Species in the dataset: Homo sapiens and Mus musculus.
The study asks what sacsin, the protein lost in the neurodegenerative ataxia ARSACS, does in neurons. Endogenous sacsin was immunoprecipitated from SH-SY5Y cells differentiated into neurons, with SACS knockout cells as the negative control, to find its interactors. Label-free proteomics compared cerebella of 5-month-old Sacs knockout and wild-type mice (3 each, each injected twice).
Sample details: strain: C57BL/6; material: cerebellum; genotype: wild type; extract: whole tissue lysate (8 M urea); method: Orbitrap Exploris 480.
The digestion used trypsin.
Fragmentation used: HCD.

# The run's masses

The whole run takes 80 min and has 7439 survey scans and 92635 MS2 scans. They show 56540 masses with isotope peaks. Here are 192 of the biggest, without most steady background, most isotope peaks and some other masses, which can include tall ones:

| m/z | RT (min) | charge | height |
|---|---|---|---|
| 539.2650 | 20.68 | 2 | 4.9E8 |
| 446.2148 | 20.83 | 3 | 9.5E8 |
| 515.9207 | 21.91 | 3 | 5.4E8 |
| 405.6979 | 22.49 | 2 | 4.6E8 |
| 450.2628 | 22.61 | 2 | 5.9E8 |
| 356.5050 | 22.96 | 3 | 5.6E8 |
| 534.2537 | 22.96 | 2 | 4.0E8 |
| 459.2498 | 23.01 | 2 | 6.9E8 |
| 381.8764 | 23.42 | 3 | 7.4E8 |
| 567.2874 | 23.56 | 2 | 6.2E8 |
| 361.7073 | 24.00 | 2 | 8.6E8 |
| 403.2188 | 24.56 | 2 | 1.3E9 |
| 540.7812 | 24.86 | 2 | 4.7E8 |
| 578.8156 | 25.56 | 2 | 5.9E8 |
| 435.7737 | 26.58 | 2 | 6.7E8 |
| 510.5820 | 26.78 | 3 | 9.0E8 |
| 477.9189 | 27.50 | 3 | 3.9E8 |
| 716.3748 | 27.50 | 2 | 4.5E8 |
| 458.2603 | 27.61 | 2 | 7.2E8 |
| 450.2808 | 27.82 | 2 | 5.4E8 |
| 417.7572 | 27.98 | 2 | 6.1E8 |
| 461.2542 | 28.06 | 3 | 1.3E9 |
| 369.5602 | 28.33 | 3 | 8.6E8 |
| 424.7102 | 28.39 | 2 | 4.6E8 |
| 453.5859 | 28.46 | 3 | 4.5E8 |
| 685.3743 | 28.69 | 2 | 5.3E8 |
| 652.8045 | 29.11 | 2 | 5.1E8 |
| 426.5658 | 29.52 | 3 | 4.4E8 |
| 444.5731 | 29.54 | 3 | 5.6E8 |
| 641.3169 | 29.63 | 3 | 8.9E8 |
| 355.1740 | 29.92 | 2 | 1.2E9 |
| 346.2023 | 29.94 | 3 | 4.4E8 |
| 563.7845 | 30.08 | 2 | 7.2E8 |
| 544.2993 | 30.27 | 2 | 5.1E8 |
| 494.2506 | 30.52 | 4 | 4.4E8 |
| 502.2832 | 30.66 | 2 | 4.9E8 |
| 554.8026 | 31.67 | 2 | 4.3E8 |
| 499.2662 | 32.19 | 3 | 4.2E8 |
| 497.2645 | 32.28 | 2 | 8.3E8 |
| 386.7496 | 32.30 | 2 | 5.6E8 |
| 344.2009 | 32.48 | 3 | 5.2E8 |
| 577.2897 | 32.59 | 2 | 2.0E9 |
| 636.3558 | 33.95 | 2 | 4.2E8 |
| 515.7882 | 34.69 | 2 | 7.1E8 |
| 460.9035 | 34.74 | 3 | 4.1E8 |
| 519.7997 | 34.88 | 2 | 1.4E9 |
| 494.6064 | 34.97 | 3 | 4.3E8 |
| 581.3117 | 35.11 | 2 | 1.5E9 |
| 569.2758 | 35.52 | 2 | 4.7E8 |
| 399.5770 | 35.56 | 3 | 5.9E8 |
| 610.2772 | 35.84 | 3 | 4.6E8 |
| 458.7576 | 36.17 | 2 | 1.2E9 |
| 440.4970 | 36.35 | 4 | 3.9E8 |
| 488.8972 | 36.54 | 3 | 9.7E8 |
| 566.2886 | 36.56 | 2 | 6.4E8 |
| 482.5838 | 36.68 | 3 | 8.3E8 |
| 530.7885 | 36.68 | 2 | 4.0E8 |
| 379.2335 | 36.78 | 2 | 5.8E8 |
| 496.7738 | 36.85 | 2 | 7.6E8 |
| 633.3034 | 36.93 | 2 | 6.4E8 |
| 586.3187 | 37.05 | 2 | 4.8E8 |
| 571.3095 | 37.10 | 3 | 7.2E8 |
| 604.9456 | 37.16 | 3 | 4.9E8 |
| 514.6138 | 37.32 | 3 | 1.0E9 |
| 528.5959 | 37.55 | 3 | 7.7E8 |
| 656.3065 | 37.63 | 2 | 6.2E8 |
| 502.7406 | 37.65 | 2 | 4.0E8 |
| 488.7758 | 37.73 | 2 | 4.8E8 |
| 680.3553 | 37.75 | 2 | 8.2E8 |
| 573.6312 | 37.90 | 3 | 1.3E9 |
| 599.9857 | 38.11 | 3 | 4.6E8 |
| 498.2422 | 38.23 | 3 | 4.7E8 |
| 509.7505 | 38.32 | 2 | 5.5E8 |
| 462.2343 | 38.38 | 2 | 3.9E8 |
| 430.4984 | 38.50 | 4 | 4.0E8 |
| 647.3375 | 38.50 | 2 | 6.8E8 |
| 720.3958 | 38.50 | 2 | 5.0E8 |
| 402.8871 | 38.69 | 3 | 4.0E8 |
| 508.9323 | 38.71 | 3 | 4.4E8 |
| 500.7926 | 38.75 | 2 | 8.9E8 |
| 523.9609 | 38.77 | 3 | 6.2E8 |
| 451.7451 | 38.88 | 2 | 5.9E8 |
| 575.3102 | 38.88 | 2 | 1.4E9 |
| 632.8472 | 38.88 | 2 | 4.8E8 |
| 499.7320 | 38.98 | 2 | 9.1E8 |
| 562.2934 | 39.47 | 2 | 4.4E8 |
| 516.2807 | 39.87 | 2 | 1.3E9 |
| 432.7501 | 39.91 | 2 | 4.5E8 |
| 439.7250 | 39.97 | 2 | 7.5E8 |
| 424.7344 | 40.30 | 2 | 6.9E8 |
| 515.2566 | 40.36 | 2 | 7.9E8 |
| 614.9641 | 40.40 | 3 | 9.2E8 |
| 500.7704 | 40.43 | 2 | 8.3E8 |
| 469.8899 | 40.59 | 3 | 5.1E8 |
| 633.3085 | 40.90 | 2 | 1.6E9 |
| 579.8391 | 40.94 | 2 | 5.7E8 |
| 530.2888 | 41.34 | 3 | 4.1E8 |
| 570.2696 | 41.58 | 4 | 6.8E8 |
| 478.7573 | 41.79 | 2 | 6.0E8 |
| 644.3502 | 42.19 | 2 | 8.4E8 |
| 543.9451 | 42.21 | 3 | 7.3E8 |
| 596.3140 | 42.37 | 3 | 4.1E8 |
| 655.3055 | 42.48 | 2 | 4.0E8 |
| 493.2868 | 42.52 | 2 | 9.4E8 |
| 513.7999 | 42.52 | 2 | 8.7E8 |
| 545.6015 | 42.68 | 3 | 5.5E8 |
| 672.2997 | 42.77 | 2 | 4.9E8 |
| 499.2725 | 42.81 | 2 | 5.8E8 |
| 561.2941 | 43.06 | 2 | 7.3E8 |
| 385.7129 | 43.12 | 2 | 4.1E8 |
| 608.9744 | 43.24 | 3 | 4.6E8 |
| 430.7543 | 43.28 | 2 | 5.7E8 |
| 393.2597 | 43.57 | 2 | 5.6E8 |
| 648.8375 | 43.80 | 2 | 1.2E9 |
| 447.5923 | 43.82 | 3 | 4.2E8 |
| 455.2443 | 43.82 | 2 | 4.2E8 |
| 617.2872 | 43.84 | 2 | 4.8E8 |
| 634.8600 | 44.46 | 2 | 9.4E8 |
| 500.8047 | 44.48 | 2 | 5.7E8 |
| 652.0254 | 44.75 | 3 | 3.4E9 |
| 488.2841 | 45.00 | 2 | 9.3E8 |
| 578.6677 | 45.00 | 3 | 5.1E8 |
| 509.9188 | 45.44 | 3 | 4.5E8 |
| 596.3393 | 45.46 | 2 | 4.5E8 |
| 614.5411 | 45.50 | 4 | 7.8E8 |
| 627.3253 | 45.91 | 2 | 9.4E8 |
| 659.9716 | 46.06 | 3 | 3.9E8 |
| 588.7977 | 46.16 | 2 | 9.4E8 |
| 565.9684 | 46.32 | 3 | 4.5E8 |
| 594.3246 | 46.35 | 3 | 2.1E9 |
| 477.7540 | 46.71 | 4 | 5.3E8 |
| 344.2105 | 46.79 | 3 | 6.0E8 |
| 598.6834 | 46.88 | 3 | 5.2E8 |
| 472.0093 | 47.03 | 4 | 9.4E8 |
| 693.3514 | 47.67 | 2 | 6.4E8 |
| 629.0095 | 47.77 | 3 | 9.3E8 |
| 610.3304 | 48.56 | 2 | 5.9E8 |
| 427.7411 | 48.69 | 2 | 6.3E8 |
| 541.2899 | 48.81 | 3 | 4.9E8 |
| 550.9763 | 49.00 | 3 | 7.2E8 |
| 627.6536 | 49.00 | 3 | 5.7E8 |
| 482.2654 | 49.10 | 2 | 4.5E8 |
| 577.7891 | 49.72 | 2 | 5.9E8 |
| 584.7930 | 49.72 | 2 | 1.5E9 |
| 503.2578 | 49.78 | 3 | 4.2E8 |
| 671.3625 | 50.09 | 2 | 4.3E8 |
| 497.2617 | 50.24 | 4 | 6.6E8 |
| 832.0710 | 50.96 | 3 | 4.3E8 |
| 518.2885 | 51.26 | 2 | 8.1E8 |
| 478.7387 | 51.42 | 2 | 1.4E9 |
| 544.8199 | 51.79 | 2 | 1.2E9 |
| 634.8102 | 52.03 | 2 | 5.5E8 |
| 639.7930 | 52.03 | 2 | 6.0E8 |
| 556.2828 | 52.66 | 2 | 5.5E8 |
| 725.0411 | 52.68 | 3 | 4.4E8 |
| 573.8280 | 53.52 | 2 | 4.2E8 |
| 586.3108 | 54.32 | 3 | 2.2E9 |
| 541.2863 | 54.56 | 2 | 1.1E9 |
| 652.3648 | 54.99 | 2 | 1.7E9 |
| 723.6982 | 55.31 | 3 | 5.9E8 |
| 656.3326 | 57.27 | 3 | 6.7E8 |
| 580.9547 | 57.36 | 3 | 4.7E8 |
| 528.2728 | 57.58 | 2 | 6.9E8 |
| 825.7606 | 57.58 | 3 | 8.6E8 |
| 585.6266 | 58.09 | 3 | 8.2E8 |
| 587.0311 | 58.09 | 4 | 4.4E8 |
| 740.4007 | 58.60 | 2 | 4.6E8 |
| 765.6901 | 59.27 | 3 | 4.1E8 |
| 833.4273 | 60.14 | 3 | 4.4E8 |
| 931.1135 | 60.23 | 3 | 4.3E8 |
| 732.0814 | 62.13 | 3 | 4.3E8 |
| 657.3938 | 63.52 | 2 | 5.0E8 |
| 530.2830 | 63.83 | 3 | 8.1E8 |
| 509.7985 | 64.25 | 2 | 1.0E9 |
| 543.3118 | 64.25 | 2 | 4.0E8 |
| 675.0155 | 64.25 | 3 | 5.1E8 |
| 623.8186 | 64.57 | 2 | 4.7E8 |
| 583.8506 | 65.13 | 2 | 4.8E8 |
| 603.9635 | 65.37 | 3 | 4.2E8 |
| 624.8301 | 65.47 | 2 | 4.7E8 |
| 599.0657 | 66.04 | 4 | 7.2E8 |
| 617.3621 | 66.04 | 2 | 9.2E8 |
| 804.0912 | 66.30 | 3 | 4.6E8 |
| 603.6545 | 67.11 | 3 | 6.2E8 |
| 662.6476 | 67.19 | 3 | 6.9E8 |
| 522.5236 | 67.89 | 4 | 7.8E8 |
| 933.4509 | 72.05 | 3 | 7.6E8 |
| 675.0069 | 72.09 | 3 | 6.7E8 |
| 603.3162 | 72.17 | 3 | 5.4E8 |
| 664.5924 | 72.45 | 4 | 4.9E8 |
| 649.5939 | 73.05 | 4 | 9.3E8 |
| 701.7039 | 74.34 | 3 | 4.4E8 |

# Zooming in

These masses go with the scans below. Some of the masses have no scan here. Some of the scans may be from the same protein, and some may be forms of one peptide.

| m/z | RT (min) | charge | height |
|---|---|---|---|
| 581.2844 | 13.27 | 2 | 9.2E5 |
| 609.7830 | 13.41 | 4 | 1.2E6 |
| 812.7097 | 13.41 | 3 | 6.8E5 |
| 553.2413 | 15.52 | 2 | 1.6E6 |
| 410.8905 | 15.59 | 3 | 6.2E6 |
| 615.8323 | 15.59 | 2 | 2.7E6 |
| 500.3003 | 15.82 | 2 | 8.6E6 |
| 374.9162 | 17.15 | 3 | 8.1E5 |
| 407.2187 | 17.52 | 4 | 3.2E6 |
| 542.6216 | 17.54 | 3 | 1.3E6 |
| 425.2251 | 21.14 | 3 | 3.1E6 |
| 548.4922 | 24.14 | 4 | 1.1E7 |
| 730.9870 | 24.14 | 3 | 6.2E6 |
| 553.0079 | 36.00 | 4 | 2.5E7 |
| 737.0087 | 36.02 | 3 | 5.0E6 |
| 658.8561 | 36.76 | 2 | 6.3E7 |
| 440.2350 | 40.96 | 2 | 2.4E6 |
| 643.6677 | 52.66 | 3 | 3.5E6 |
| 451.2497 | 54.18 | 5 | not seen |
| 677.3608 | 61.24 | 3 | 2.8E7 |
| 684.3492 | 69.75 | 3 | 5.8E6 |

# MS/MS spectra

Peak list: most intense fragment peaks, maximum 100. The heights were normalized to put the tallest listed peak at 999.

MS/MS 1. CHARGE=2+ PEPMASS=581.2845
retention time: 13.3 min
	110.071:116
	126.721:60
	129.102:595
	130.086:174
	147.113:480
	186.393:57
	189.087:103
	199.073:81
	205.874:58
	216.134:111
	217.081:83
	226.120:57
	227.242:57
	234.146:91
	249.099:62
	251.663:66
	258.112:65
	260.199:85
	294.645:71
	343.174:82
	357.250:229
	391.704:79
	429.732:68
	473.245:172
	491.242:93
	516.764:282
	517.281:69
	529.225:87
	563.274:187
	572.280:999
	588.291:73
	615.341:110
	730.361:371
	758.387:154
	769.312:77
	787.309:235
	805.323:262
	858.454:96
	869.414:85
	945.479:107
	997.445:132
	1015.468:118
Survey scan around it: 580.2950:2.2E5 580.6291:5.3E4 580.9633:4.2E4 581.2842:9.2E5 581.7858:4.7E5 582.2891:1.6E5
Best candidate: ESSKDEEPLK - 99%
Annotated peaks:
  129.102 y1-18
  130.086 y1-17
  147.113 y1
  189.087 a2
  199.073 b2-18
  216.134 internal SK
  217.081 b2
  260.199 y2
  357.250 y3
  429.732 y7^2
  473.245 y8^2
  516.764 y9^2
  529.225 b5-18
  572.280 parent-18^2
  615.341 y5
  730.361 y6
  787.309 b7-18
  805.323 b7
  858.454 y7
  945.479 y8
  997.445 b9-18
  1015.468 b9

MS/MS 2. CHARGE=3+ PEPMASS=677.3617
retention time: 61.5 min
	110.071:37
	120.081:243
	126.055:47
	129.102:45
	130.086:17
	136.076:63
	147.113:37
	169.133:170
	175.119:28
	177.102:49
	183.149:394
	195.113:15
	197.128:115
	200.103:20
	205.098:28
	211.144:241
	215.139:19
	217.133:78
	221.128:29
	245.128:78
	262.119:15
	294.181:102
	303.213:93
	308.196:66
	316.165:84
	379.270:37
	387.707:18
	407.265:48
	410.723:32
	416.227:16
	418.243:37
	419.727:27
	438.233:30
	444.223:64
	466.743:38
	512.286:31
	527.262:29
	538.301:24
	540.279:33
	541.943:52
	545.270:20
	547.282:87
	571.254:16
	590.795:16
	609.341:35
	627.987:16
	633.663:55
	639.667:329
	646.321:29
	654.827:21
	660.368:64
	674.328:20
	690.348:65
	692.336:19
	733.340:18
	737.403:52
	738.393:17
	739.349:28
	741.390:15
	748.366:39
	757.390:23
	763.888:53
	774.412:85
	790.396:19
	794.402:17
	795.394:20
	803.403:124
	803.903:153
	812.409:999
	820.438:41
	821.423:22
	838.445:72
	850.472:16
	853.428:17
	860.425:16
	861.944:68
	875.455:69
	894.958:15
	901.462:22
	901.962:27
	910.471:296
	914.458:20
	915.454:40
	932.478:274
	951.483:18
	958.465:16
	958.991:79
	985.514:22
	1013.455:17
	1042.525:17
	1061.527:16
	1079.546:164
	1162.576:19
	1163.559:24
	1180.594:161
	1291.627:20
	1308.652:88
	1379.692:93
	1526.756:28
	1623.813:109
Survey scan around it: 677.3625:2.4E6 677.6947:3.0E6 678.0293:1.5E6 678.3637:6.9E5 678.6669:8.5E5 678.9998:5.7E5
Best candidate: LPPVPFAQTFGTNLEDRK - 99%
Annotated peaks:
  120.081 imm. F
  129.102 y1-18
  130.086 y1-17
  147.113 y1
  169.133 internal PV-28
  177.102 internal FG-28
  183.149 a2
  195.113 internal PP
  197.128 internal PV
  200.103 internal AQ
  205.098 internal FG
  211.144 b2
  217.133 internal PF-28
  245.128 internal PF
  294.181 internal PPV
  303.213 y2
  308.196 b3
  316.165 internal PFA
  379.270 a4
  387.707 y6^2
  407.265 b4
  418.243 y3
  438.233 y7^2
  444.223 internal PFAQ
  466.743 y8^2
  512.286 internal PVPFA
  538.301 internal PPVPF
  540.279 y9^2
  545.270 internal PFAQT
  547.282 y4
  590.795 y10^2
  609.341 internal PPVPFA
  639.667 y17^3
  646.321 y11-17^2
  654.827 y11^2
  660.368 y5
  690.348 y12^2
  692.336 internal PFAQTF
  757.390 y6-17
  763.888 y13^2
  774.412 y6
  803.403 y14-18^2
  803.903 y14-17^2
  812.409 y14^2
  850.472 b8
  853.428 y15-17^2
  861.944 y15^2
  875.455 y7
  901.462 y16-18^2
  901.962 y16-17^2
  910.471 y16^2
  914.458 y8-18
  915.454 y8-17
  932.478 y8
  958.991 y17^2
  1061.527 y9-18
  1079.546 y9
  1162.576 y10-18
  1163.559 y10-17
  1180.594 y10
  1291.627 y11-17
  1308.652 y11
  1379.692 y12
  1526.756 y13
  1623.813 y14

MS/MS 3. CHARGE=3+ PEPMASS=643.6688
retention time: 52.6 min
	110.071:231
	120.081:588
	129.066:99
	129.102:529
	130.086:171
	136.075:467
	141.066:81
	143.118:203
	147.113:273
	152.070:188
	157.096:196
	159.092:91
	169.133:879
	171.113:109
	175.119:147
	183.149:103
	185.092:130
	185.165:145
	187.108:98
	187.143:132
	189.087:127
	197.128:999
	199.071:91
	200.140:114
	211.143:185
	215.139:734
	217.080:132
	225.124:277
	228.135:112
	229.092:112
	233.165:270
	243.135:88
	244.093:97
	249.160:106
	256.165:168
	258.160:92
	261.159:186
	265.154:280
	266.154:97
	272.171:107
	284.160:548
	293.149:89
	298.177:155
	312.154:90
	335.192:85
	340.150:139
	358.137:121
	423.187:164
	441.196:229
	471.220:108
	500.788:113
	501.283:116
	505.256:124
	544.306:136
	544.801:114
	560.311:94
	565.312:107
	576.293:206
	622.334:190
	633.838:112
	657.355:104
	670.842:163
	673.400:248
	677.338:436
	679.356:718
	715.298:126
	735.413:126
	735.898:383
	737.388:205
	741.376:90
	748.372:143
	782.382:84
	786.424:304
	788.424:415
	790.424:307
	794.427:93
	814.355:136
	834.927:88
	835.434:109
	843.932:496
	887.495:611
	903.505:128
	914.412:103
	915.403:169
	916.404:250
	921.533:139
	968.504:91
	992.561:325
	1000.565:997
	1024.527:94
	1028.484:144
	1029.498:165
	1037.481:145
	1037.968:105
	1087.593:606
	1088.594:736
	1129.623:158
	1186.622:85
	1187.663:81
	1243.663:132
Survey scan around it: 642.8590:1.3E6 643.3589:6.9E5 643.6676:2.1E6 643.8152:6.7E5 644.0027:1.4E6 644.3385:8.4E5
Best candidate: ELDTLNNEIVDLQREK - 99%
Annotated peaks:
  129.102 y1-18
  130.086 y1-17
  147.113 y1
  215.139 a2
  225.124 b2-18
  243.135 b2
  340.150 b3-18
  358.137 internal NNE
  441.196 b4-18
  471.220 internal LNNE
  500.788 y8^2
  560.311 y4
  565.312 y9^2
  622.334 y10^2
  670.842 y11-17^2
  673.400 y5
  679.356 y11^2
  735.898 y12^2
  786.424 y13^2
  788.424 y6
  834.927 y14-18^2
  835.434 y14-17^2
  843.932 y14^2
  887.495 y7
  1000.565 y8
  1129.623 y9
  1243.663 y10

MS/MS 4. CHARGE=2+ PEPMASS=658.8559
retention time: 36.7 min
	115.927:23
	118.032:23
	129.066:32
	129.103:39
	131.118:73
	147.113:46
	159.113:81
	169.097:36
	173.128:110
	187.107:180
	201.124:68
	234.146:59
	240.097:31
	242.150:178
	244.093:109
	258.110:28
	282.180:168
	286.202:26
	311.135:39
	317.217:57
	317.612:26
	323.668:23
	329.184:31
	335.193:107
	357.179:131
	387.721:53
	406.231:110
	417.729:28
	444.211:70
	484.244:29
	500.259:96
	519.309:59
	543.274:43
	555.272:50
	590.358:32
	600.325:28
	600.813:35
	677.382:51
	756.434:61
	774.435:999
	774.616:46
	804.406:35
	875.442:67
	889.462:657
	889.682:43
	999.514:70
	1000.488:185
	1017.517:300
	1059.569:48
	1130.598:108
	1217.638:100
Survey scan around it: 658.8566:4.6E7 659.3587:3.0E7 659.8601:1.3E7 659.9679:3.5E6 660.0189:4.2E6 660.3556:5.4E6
Best candidate: VSLQDPSALATSK - 99%
Annotated peaks:
  129.103 y1-18
  147.113 y1
  159.113 a2
  169.097 b2-18
  173.128 internal SL-28
  187.107 b2
  201.124 internal SL
  234.146 y2
  242.150 internal LQ
  244.093 internal QD
  282.180 b3-18
  329.184 internal SLQ
  335.193 y3
  357.179 internal LQD
  387.721 y8^2
  406.231 y4
  444.211 internal SLQD
  500.259 y10-18^2
  519.309 y5
  543.274 b5
  590.358 y6
  600.325 y12-18^2
  600.813 y12-17^2
  677.382 y7
  756.434 y8-18
  774.435 y8
  889.462 y9
  999.514 y10-18
  1000.488 y10-17
  1017.517 y10
  1130.598 y11
  1217.638 y12

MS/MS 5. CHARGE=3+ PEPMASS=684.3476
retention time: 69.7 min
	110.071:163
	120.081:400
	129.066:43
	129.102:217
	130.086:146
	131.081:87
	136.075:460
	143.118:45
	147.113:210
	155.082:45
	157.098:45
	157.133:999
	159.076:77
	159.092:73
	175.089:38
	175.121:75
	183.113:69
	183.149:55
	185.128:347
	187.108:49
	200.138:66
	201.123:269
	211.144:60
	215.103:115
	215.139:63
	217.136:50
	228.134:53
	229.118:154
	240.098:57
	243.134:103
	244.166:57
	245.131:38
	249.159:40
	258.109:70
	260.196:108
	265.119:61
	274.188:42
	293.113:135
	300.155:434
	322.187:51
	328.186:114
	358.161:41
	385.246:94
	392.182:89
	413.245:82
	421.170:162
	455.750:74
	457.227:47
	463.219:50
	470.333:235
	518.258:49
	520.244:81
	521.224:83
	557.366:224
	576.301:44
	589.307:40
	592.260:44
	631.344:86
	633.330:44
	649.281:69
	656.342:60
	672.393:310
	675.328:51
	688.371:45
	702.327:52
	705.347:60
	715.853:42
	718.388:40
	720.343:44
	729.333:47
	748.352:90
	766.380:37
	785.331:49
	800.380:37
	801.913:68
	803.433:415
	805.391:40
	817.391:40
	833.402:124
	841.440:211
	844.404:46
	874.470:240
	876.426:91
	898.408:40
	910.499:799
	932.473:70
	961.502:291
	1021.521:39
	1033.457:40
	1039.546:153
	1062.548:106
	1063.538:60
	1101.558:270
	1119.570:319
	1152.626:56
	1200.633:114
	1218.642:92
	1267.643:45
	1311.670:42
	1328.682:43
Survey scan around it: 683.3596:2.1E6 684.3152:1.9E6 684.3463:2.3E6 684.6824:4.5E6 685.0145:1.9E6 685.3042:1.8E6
Best candidate: AIDIYEQVGTSAMDSPLLK - 99%
Annotated peaks:
  129.102 y1-18
  130.086 y1-17
  131.081 internal GT-28
  136.075 imm. Y
  147.113 y1
  157.098 internal VG
  157.133 a2
  159.076 internal GT
  183.149 internal PL-28
  185.128 b2
  200.138 internal QV-28
  201.123 internal ID-28
  211.144 internal PL
  228.134 internal QV
  229.118 internal ID
  240.098 internal EQ-18
  258.109 internal EQ
  260.196 y2
  265.119 internal YE-28
  293.113 internal YE
  300.155 b3
  328.186 y6-17^2
  392.182 internal DIY
  421.170 internal YEQ
  470.333 y4
  521.224 internal DIYE
  557.366 y5
  576.301 b5
  672.393 y6
  705.347 b6
  803.433 y7
  833.402 b7
  874.470 y8
  932.473 b8
  961.502 y9
  1062.548 y10
  1101.558 y11-18
  1119.570 y11
  1200.633 y12-18
  1218.642 y12
  1328.682 y13-18

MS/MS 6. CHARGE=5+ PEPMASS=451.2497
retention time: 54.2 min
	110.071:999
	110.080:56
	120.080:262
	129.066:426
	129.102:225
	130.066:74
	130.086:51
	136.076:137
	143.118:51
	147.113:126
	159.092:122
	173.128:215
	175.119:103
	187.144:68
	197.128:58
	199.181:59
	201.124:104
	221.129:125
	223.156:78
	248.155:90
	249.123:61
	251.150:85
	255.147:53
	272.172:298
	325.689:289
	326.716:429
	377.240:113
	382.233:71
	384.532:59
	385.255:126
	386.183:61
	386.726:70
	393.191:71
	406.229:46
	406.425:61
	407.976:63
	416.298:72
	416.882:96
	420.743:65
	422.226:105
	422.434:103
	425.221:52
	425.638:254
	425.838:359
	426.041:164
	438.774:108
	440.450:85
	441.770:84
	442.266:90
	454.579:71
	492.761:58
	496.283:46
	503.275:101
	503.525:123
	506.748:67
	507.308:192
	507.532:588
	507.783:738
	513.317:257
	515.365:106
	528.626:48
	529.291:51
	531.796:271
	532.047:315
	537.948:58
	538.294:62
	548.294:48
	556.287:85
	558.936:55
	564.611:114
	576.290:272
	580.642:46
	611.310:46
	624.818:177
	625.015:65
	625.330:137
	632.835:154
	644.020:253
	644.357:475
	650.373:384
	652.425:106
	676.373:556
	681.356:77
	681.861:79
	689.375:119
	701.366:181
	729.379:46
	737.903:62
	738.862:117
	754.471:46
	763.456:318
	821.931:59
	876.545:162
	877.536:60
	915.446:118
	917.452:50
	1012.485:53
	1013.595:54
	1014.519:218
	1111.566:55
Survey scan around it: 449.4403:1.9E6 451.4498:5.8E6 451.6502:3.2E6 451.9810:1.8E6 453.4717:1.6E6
Best candidate: GAPPGYRPSAWVHLLHQLPR - 99%
Annotated peaks:
  110.071 imm. H
  129.066 b2
  136.076 imm. Y
  159.092 imm. W
  175.119 y1
  255.147 y2-17
  272.172 y2
  325.689 y5^2
  382.233 y6^2
  385.255 y3
  406.229 y17^5
  406.425 y17^5 isotope
  425.638 y18^5
  425.838 y18^5 isotope
  426.041 y18^5 2nd isotope
  438.774 y7^2
  496.283 y4-17
  507.308 y8^2
  513.317 y4
  580.642 b16^3
  611.310 b12-18^2
  625.015 y15^3
  644.020 y16^3
  644.357 y16^3 isotope
  650.373 y5
  676.373 y17^3
  763.456 y6
  876.545 y7
  1013.595 y8

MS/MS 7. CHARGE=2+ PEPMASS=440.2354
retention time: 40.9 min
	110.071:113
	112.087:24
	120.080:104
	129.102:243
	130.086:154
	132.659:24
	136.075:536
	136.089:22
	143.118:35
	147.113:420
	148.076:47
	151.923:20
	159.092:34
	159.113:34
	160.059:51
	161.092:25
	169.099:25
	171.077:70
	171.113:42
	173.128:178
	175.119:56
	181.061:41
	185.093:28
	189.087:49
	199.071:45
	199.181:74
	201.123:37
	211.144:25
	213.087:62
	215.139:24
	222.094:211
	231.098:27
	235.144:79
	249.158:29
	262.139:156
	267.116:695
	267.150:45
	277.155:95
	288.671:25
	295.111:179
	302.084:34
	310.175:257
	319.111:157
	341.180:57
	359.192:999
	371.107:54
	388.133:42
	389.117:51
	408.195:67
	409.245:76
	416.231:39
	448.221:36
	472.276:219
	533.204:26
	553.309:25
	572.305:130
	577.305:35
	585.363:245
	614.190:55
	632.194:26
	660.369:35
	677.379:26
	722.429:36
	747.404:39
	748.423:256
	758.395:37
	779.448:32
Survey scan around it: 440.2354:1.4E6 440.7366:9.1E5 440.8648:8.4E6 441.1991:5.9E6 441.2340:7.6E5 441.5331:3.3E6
Best candidate: MYLLPDK - 99%
Annotated peaks:
  129.102 y1-18
  130.086 y1-17
  136.075 imm. Y
  147.113 y1
  185.093 internal PD-28
  211.144 internal LP
  213.087 internal PD
  249.158 internal YL-28
  262.139 y2
  267.116 a2
  277.155 internal YL
  295.111 b2
  341.180 y3-18
  359.192 y3
  408.195 b3
  472.276 y4
  585.363 y5
  748.423 y6

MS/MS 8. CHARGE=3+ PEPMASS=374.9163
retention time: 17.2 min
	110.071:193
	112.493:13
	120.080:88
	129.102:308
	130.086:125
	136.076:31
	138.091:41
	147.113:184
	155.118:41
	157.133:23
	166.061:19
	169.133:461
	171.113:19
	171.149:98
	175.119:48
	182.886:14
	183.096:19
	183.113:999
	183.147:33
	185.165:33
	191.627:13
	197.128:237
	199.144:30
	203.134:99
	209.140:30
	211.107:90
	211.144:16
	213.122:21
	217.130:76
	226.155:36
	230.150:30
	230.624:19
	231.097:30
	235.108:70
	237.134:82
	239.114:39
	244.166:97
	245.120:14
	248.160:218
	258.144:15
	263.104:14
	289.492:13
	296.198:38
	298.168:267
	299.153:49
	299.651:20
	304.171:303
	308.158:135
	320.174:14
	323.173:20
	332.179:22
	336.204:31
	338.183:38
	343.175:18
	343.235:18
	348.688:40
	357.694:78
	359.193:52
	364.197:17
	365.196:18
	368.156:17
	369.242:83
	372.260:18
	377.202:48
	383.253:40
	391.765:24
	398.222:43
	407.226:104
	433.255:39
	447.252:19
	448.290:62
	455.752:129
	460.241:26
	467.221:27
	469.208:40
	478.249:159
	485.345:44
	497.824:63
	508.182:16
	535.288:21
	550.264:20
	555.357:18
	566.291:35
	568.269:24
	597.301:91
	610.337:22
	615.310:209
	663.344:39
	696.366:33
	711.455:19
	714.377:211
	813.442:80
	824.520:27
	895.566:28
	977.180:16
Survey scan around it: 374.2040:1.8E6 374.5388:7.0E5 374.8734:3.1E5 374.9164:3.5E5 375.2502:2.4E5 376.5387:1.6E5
Best candidate: KVAIIRTPPK - 90%
Annotated peaks:
  129.102 y1-18
  130.086 y1-17
  147.113 y1
  171.113 y3^2
  211.144 b2-17
  213.122 y4-17^2
  226.155 y2-18
  244.166 y2
  369.242 parent-17^3
  383.253 b7-17^2
  391.765 b7^2
  448.290 y8^2
  497.824 y9^2
  711.455 y6
  895.566 y8

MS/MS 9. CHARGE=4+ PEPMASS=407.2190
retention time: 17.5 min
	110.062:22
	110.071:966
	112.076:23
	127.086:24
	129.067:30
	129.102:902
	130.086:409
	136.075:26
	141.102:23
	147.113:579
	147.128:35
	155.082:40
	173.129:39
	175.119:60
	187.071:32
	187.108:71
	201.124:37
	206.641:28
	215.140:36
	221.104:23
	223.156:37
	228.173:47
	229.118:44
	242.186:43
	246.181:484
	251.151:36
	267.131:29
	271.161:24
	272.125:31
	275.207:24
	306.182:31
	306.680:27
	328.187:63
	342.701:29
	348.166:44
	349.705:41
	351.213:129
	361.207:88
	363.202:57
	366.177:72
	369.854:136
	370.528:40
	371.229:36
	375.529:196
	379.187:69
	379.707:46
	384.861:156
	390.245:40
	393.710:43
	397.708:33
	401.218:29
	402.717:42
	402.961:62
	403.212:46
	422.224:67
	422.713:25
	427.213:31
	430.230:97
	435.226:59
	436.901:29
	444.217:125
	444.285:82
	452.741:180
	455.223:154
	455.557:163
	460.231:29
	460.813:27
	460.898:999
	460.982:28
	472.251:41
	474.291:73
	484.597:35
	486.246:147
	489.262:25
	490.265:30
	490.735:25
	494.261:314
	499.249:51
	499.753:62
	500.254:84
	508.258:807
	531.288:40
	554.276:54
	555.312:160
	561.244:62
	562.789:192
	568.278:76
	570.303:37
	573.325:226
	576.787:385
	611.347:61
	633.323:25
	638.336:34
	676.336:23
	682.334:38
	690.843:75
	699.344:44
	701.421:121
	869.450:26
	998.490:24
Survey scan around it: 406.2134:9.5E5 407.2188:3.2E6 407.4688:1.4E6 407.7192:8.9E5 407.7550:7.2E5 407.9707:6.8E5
Best candidate: RVRENMTQHLDVK - 99%
Annotated peaks:
  110.071 imm. H
  129.102 y1-18
  130.086 y1-17
  147.113 y1
  201.124 internal LD-28
  206.641 b3^2
  223.156 internal HL-28
  228.173 y2-18
  229.118 internal LD
  246.181 y2
  251.151 internal HL
  271.161 b4^2
  306.182 y5^2
  328.187 b5^2
  361.207 y3
  366.177 internal HLD
  384.861 b9^3
  402.717 parent-18^4
  402.961 parent-17^4
  403.212 parent-17^4 isotope
  435.226 b7-18^2
  460.898 b11^3
  474.291 y4
  486.246 y8^2
  499.249 b8-18^2
  499.753 b8-18^2 isotope
  508.258 b8^2
  568.278 b9-17^2
  576.787 b9^2
  611.347 y5
  633.323 b10^2
  638.336 b5-17
  682.334 b11-17^2
  690.843 b11^2
  998.490 b8-17

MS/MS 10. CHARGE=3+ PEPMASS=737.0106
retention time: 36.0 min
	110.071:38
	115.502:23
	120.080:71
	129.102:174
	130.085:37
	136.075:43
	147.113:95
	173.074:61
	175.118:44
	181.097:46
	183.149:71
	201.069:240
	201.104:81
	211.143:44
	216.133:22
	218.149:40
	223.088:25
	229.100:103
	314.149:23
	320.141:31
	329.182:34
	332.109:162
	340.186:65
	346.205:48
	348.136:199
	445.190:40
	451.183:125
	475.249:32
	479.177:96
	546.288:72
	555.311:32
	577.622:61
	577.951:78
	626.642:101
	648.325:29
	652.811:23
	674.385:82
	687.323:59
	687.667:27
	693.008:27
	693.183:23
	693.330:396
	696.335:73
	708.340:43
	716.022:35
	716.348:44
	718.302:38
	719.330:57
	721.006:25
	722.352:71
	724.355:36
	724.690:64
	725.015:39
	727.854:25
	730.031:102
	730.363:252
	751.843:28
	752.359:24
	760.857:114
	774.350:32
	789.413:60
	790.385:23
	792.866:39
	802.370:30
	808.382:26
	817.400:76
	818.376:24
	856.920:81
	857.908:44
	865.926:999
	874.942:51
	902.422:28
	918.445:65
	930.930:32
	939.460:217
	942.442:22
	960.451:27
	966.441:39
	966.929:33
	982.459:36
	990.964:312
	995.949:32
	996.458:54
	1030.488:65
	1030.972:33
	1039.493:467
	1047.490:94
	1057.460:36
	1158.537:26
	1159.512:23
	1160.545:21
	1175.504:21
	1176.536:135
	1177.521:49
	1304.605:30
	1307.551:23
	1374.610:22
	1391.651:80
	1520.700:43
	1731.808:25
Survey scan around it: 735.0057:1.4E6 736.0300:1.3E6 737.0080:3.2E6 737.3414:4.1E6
Best candidate: MPCFPIESKEEEDKAEQAK - 99%
Annotated peaks:
  120.080 imm. F
  129.102 y1-18
  130.085 y1-17
  147.113 y1
  173.074 internal PC-28
  183.149 internal PI-28
  201.069 internal PC
  201.104 a2
  211.143 internal PI
  216.133 internal SK
  218.149 y2
  229.100 b2
  329.182 y3-17
  332.109 b3
  340.186 internal PIE
  346.205 y3
  348.136 internal PCF
  445.190 internal PCFP
  451.183 a4
  475.249 y4
  479.177 b4
  546.288 y5
  555.311 internal PIESK
  626.642 y16^3
  652.811 y11^2
  674.385 y6
  687.323 y12-18^2
  693.330 y18^3
  696.335 y12^2
  751.843 y13-18^2
  760.857 y13^2
  789.413 y7
  808.382 y14-18^2
  817.400 y14^2
  856.920 y15-18^2
  865.926 y15^2
  918.445 y8
  939.460 y16^2
  982.459 y17-17^2
  990.964 y17^2
  1030.972 y18-17^2
  1039.493 y18^2
  1047.490 y9
  1158.537 y10-18
  1159.512 y10-17
  1176.536 y10
  1391.651 y12
  1520.700 y13

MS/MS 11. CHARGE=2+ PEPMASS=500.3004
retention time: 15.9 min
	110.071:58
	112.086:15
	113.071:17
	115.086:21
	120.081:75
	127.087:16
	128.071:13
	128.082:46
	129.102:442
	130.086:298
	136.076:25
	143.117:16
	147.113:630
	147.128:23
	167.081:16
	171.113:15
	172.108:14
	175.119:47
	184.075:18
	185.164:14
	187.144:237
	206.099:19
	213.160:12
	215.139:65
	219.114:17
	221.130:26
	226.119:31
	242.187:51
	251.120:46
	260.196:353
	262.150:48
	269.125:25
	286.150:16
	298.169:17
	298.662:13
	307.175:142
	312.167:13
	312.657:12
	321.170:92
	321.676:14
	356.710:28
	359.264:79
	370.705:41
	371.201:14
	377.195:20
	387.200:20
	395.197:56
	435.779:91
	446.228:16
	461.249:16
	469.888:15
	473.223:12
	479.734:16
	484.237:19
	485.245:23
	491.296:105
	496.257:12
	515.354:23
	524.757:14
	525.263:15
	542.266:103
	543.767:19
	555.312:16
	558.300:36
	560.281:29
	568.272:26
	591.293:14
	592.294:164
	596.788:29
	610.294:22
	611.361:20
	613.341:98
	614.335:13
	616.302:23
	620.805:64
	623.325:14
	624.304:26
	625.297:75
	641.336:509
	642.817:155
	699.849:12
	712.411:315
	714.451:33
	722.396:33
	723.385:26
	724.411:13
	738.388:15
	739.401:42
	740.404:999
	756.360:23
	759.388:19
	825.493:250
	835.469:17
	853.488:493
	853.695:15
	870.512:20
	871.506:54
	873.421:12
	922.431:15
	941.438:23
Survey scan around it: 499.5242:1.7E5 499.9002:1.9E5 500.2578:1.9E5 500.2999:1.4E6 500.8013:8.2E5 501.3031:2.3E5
Best candidate: ERAQGVVLK - 99%
Annotated peaks:
  112.086 imm. R-17
  129.102 y1-18
  130.086 y1-17
  147.113 y1
  185.164 internal VL-28
  213.160 internal VL
  242.187 y2-18
  260.196 y2
  269.125 b2-17
  286.150 b2
  312.167 b6-18^2
  312.657 b6-17^2
  321.170 b6^2
  359.264 y3
  370.705 b7^2
  435.779 y8^2
  485.245 b4
  491.296 parent-18^2
  515.354 y5
  542.266 b5
  613.341 a6
  623.325 b6-18
  624.304 b6-17
  641.336 b6
  712.411 a7
  714.451 y7
  722.396 b7-18
  740.404 b7
  825.493 a8
  835.469 b8-18
  853.488 b8

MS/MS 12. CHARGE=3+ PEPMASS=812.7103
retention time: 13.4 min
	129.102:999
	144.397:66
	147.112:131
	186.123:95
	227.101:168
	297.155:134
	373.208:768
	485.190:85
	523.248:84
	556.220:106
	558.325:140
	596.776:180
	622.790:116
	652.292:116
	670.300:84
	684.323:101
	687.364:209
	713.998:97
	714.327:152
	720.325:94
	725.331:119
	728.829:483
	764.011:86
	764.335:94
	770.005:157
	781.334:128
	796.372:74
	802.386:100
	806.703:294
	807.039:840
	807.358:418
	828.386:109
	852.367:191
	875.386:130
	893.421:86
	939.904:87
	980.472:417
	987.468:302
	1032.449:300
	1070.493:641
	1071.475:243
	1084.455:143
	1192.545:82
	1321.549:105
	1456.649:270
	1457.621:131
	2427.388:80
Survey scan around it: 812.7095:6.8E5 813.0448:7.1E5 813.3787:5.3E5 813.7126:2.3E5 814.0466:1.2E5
Best candidate: [Gln->pyro-Glu]-QGKPEEEAKPDEQGQDEGKPEK - 99%
Annotated peaks:
  129.102 y1-18
  147.112 y1
  186.123 internal GK
  227.101 internal PE
  297.155 b3
  373.208 y3
  485.190 internal PEEE
  523.248 b5
  556.220 internal PEEEA
  558.325 y5
  596.776 b11^2
  622.790 y11^2
  652.292 b6
  684.323 internal PEEEAK
  687.364 y6
  720.325 y13-17^2
  725.331 b13^2
  728.829 y13^2
  781.334 b7
  802.386 y7
  806.703 parent-18^3
  807.039 parent-17^3
  828.386 y15^2
  852.367 b8
  875.386 b16^2
  939.904 b17^2
  980.472 b9
  987.468 y9
  1032.449 b19^2
  1070.493 y19^2
  1192.545 b11
  1456.649 y13

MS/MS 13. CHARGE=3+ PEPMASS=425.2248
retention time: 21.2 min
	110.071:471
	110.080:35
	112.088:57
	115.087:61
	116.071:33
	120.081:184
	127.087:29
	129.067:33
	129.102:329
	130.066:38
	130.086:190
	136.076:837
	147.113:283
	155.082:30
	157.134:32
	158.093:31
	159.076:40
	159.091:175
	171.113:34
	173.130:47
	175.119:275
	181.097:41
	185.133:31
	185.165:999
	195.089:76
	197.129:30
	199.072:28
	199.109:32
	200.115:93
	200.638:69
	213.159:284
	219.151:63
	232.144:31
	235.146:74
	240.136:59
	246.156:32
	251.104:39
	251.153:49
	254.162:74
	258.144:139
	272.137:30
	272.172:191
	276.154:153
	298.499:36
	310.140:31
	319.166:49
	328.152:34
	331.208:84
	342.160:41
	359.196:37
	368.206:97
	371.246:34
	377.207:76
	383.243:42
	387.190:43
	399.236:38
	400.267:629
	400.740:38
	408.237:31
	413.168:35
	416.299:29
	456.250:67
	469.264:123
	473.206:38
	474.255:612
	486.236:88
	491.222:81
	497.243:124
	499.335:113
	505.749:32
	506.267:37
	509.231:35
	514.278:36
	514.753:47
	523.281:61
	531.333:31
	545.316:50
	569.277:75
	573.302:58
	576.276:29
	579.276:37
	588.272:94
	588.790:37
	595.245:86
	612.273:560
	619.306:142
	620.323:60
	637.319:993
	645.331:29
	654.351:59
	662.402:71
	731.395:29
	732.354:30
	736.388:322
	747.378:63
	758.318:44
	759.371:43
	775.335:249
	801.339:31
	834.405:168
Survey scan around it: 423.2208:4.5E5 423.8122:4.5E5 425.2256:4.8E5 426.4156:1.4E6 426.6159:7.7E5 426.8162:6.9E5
Best candidate: [Carbamyl]-RPAEDYVPRK - 65%; else another sequence or form - 35%
Annotated peaks:
  112.088 imm. R-17
  129.102 y1-18
  130.086 y1-17
  136.076 imm. Y
  147.113 y1
  200.115 b1
  200.638 y3^2
  368.206 b3
  383.243 y3-17
  400.267 y3
  413.168 internal PAED
  486.236 b8^2
  497.243 b4
  499.335 y4
  595.245 b5-17
  612.273 b5
  662.402 y5
  758.318 b6-17
  775.335 b6

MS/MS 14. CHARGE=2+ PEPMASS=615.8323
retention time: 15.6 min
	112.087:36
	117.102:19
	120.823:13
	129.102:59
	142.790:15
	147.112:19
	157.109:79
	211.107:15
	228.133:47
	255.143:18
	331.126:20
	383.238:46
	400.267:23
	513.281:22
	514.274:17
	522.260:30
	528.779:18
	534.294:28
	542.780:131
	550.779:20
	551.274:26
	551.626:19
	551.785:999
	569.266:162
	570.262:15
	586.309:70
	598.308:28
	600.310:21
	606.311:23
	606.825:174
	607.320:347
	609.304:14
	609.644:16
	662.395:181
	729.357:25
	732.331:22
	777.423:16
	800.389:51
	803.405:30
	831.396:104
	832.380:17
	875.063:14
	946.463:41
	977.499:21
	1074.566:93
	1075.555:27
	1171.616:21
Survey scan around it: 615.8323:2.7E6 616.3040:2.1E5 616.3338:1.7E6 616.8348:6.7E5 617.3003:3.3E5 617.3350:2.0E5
Best candidate: RPAEDYVPRK - 99%
Annotated peaks:
  112.087 imm. R-17
  129.102 y1-18
  147.112 y1
  383.238 y3-17
  400.267 y3
  528.779 y9-18^2
  542.780 b9^2
  569.266 b5
  606.825 parent-18^2
  607.320 parent-17^2
  662.395 y5
  732.331 b6
  777.423 y6
  803.405 a7
  831.396 b7
  977.499 y8
  1074.566 y9

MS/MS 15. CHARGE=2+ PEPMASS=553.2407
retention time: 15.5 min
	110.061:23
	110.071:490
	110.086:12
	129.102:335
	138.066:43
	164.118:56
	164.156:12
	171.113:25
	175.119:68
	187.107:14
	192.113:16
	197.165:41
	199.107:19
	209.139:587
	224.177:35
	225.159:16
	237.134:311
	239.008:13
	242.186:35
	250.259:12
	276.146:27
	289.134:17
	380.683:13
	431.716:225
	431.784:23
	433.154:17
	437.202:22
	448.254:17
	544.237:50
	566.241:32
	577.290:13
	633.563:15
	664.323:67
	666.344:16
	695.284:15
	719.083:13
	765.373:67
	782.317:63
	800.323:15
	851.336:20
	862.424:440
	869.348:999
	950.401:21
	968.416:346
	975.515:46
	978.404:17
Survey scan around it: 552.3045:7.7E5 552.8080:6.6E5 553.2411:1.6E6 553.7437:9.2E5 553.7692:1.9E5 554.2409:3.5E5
Best candidate: HVSSEEMMR - 99%
Annotated peaks:
  110.071 imm. H
  175.119 y1
  187.107 internal VS
  209.139 a2
  237.134 b2
  289.134 y2-17
  433.154 internal SSEE
  437.202 y3
  544.237 parent-18^2
  566.241 y4
  695.284 y5
  782.317 y6
  800.323 b7
  851.336 y7-18
  869.348 y7
  950.401 y8-18
  968.416 y8
Likely also present: KLPTSESSVR (2+), giving b2 242.186, y4 448.254, y5 577.290, y6 664.323, y7 765.373, y8 862.424, y9 975.515

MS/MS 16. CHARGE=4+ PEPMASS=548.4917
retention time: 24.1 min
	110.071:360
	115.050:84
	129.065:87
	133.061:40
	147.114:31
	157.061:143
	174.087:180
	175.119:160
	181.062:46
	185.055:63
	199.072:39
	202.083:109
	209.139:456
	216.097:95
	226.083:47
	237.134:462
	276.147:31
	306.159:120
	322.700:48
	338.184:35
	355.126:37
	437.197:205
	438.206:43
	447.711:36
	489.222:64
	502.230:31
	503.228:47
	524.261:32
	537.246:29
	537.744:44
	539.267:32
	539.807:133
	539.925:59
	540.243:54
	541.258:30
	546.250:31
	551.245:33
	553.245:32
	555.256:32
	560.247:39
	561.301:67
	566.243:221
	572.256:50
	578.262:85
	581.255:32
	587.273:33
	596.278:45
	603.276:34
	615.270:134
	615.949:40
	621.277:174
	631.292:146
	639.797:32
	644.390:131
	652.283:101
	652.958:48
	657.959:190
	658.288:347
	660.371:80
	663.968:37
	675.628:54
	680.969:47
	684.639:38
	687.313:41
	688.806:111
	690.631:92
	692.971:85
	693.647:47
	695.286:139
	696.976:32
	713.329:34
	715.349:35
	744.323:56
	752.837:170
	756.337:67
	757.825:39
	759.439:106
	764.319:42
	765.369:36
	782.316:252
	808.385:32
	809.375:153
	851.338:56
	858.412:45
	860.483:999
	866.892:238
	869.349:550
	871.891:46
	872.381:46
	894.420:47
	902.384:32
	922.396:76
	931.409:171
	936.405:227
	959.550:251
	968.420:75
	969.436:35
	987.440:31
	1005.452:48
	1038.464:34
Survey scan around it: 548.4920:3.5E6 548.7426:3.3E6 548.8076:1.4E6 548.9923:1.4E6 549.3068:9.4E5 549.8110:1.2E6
Against scan 15, the neutral mass is about 1085.47 Da heavier. Recurring here: scan 15's y1, y3, y4, y5, y6, y7 and y8.
Best candidate: NSQEDLQDRHVSSEEMMR - 99%
Annotated peaks:
  110.071 imm. H
  174.087 a2
  175.119 y1
  185.055 b2-17
  202.083 b2
  216.097 internal SQ
  306.159 y2
  437.197 y3
  502.230 y12^3
  539.925 y13^3
  553.245 y9^2
  566.243 y4
  578.262 y14^3
  603.276 b10-18^2
  621.277 y15^3
  631.292 y10^2
  663.968 y16^3
  688.806 y11^2
  692.971 y17^3
  695.286 y5
  744.323 y12-17^2
  752.837 y12^2
  782.316 y6
  809.375 y13^2
  851.338 y7-18
  866.892 y14^2
  869.349 y7
  922.396 y15-18^2
  931.409 y15^2
  968.420 y8
Likely also present: HVTVVGELSR (2+), giving b2 237.134, b3 338.184, y5 561.301, y6 660.371, y7 759.439, y8 860.483, y9 959.550

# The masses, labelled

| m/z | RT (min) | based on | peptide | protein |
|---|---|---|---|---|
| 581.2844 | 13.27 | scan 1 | ESSKDEEPLK | Map2 |
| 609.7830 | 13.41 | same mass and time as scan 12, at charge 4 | [Gln->pyro-Glu]-QGKPEEEAKPDEQGQDEGKPEK | Tceal3 |
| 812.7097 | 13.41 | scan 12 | [Gln->pyro-Glu]-QGKPEEEAKPDEQGQDEGKPEK | Tceal3 |
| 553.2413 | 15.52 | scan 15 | HVSSEEMMR | Tceal3 (or a close relative) |
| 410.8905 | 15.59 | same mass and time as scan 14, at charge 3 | RPAEDYVPRK | Tceal3 (or a close relative) |
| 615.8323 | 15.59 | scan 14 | RPAEDYVPRK | Tceal3 (or a close relative) |
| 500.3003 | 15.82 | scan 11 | ERAQGVVLK | Arpc5l |
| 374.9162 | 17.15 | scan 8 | KVAIIRTPPK | Map2 |
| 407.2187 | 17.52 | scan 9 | RVRENMTQHLDVK | Atp2b4 |
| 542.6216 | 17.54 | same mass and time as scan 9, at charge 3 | RVRENMTQHLDVK | Atp2b4 |
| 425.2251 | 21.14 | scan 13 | [Carbamyl]-RPAEDYVPRK (uncertain) | Tceal3 (or a close relative), if the peptide is right |
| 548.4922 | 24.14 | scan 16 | NSQEDLQDRHVSSEEMMR | Tceal3 (or a close relative) |
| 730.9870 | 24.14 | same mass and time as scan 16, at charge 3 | NSQEDLQDRHVSSEEMMR | Tceal3 (or a close relative) |
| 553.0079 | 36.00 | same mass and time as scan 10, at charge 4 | MPCFPIESKEEEDKAEQAK | Map2 |
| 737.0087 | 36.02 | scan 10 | MPCFPIESKEEEDKAEQAK | Map2 |
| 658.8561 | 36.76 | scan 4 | VSLQDPSALATSK | Map2 |
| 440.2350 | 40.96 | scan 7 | MYLLPDK | Esyt2 |
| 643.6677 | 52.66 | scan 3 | ELDTLNNEIVDLQREK | Eps15 |
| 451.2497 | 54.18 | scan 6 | GAPPGYRPSAWVHLLHQLPR | Ttyh1 |
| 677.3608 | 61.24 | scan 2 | LPPVPFAQTFGTNLEDRK | Map2 |
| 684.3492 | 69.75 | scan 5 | AIDIYEQVGTSAMDSPLLK | Napa |

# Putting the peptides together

- Scans 1, 2, 4, 8 and 10: 5 peptides of Microtubule-associated protein 2 (Map2, P20357). These scans cover residues 219-236, 350-372, 757-775 and 1644-1653 of its 1828 residues.
- Scans 12, 14, 15 and 16: 4 peptides of Transcription elongation factor A protein-like 3 (Tceal3, Q8R0A5). These scans cover residues 46-67, 99-108 and 123-140 of its 200 residues. 3 of the peptides could also come from a close relative. Scan 13 may belong here too.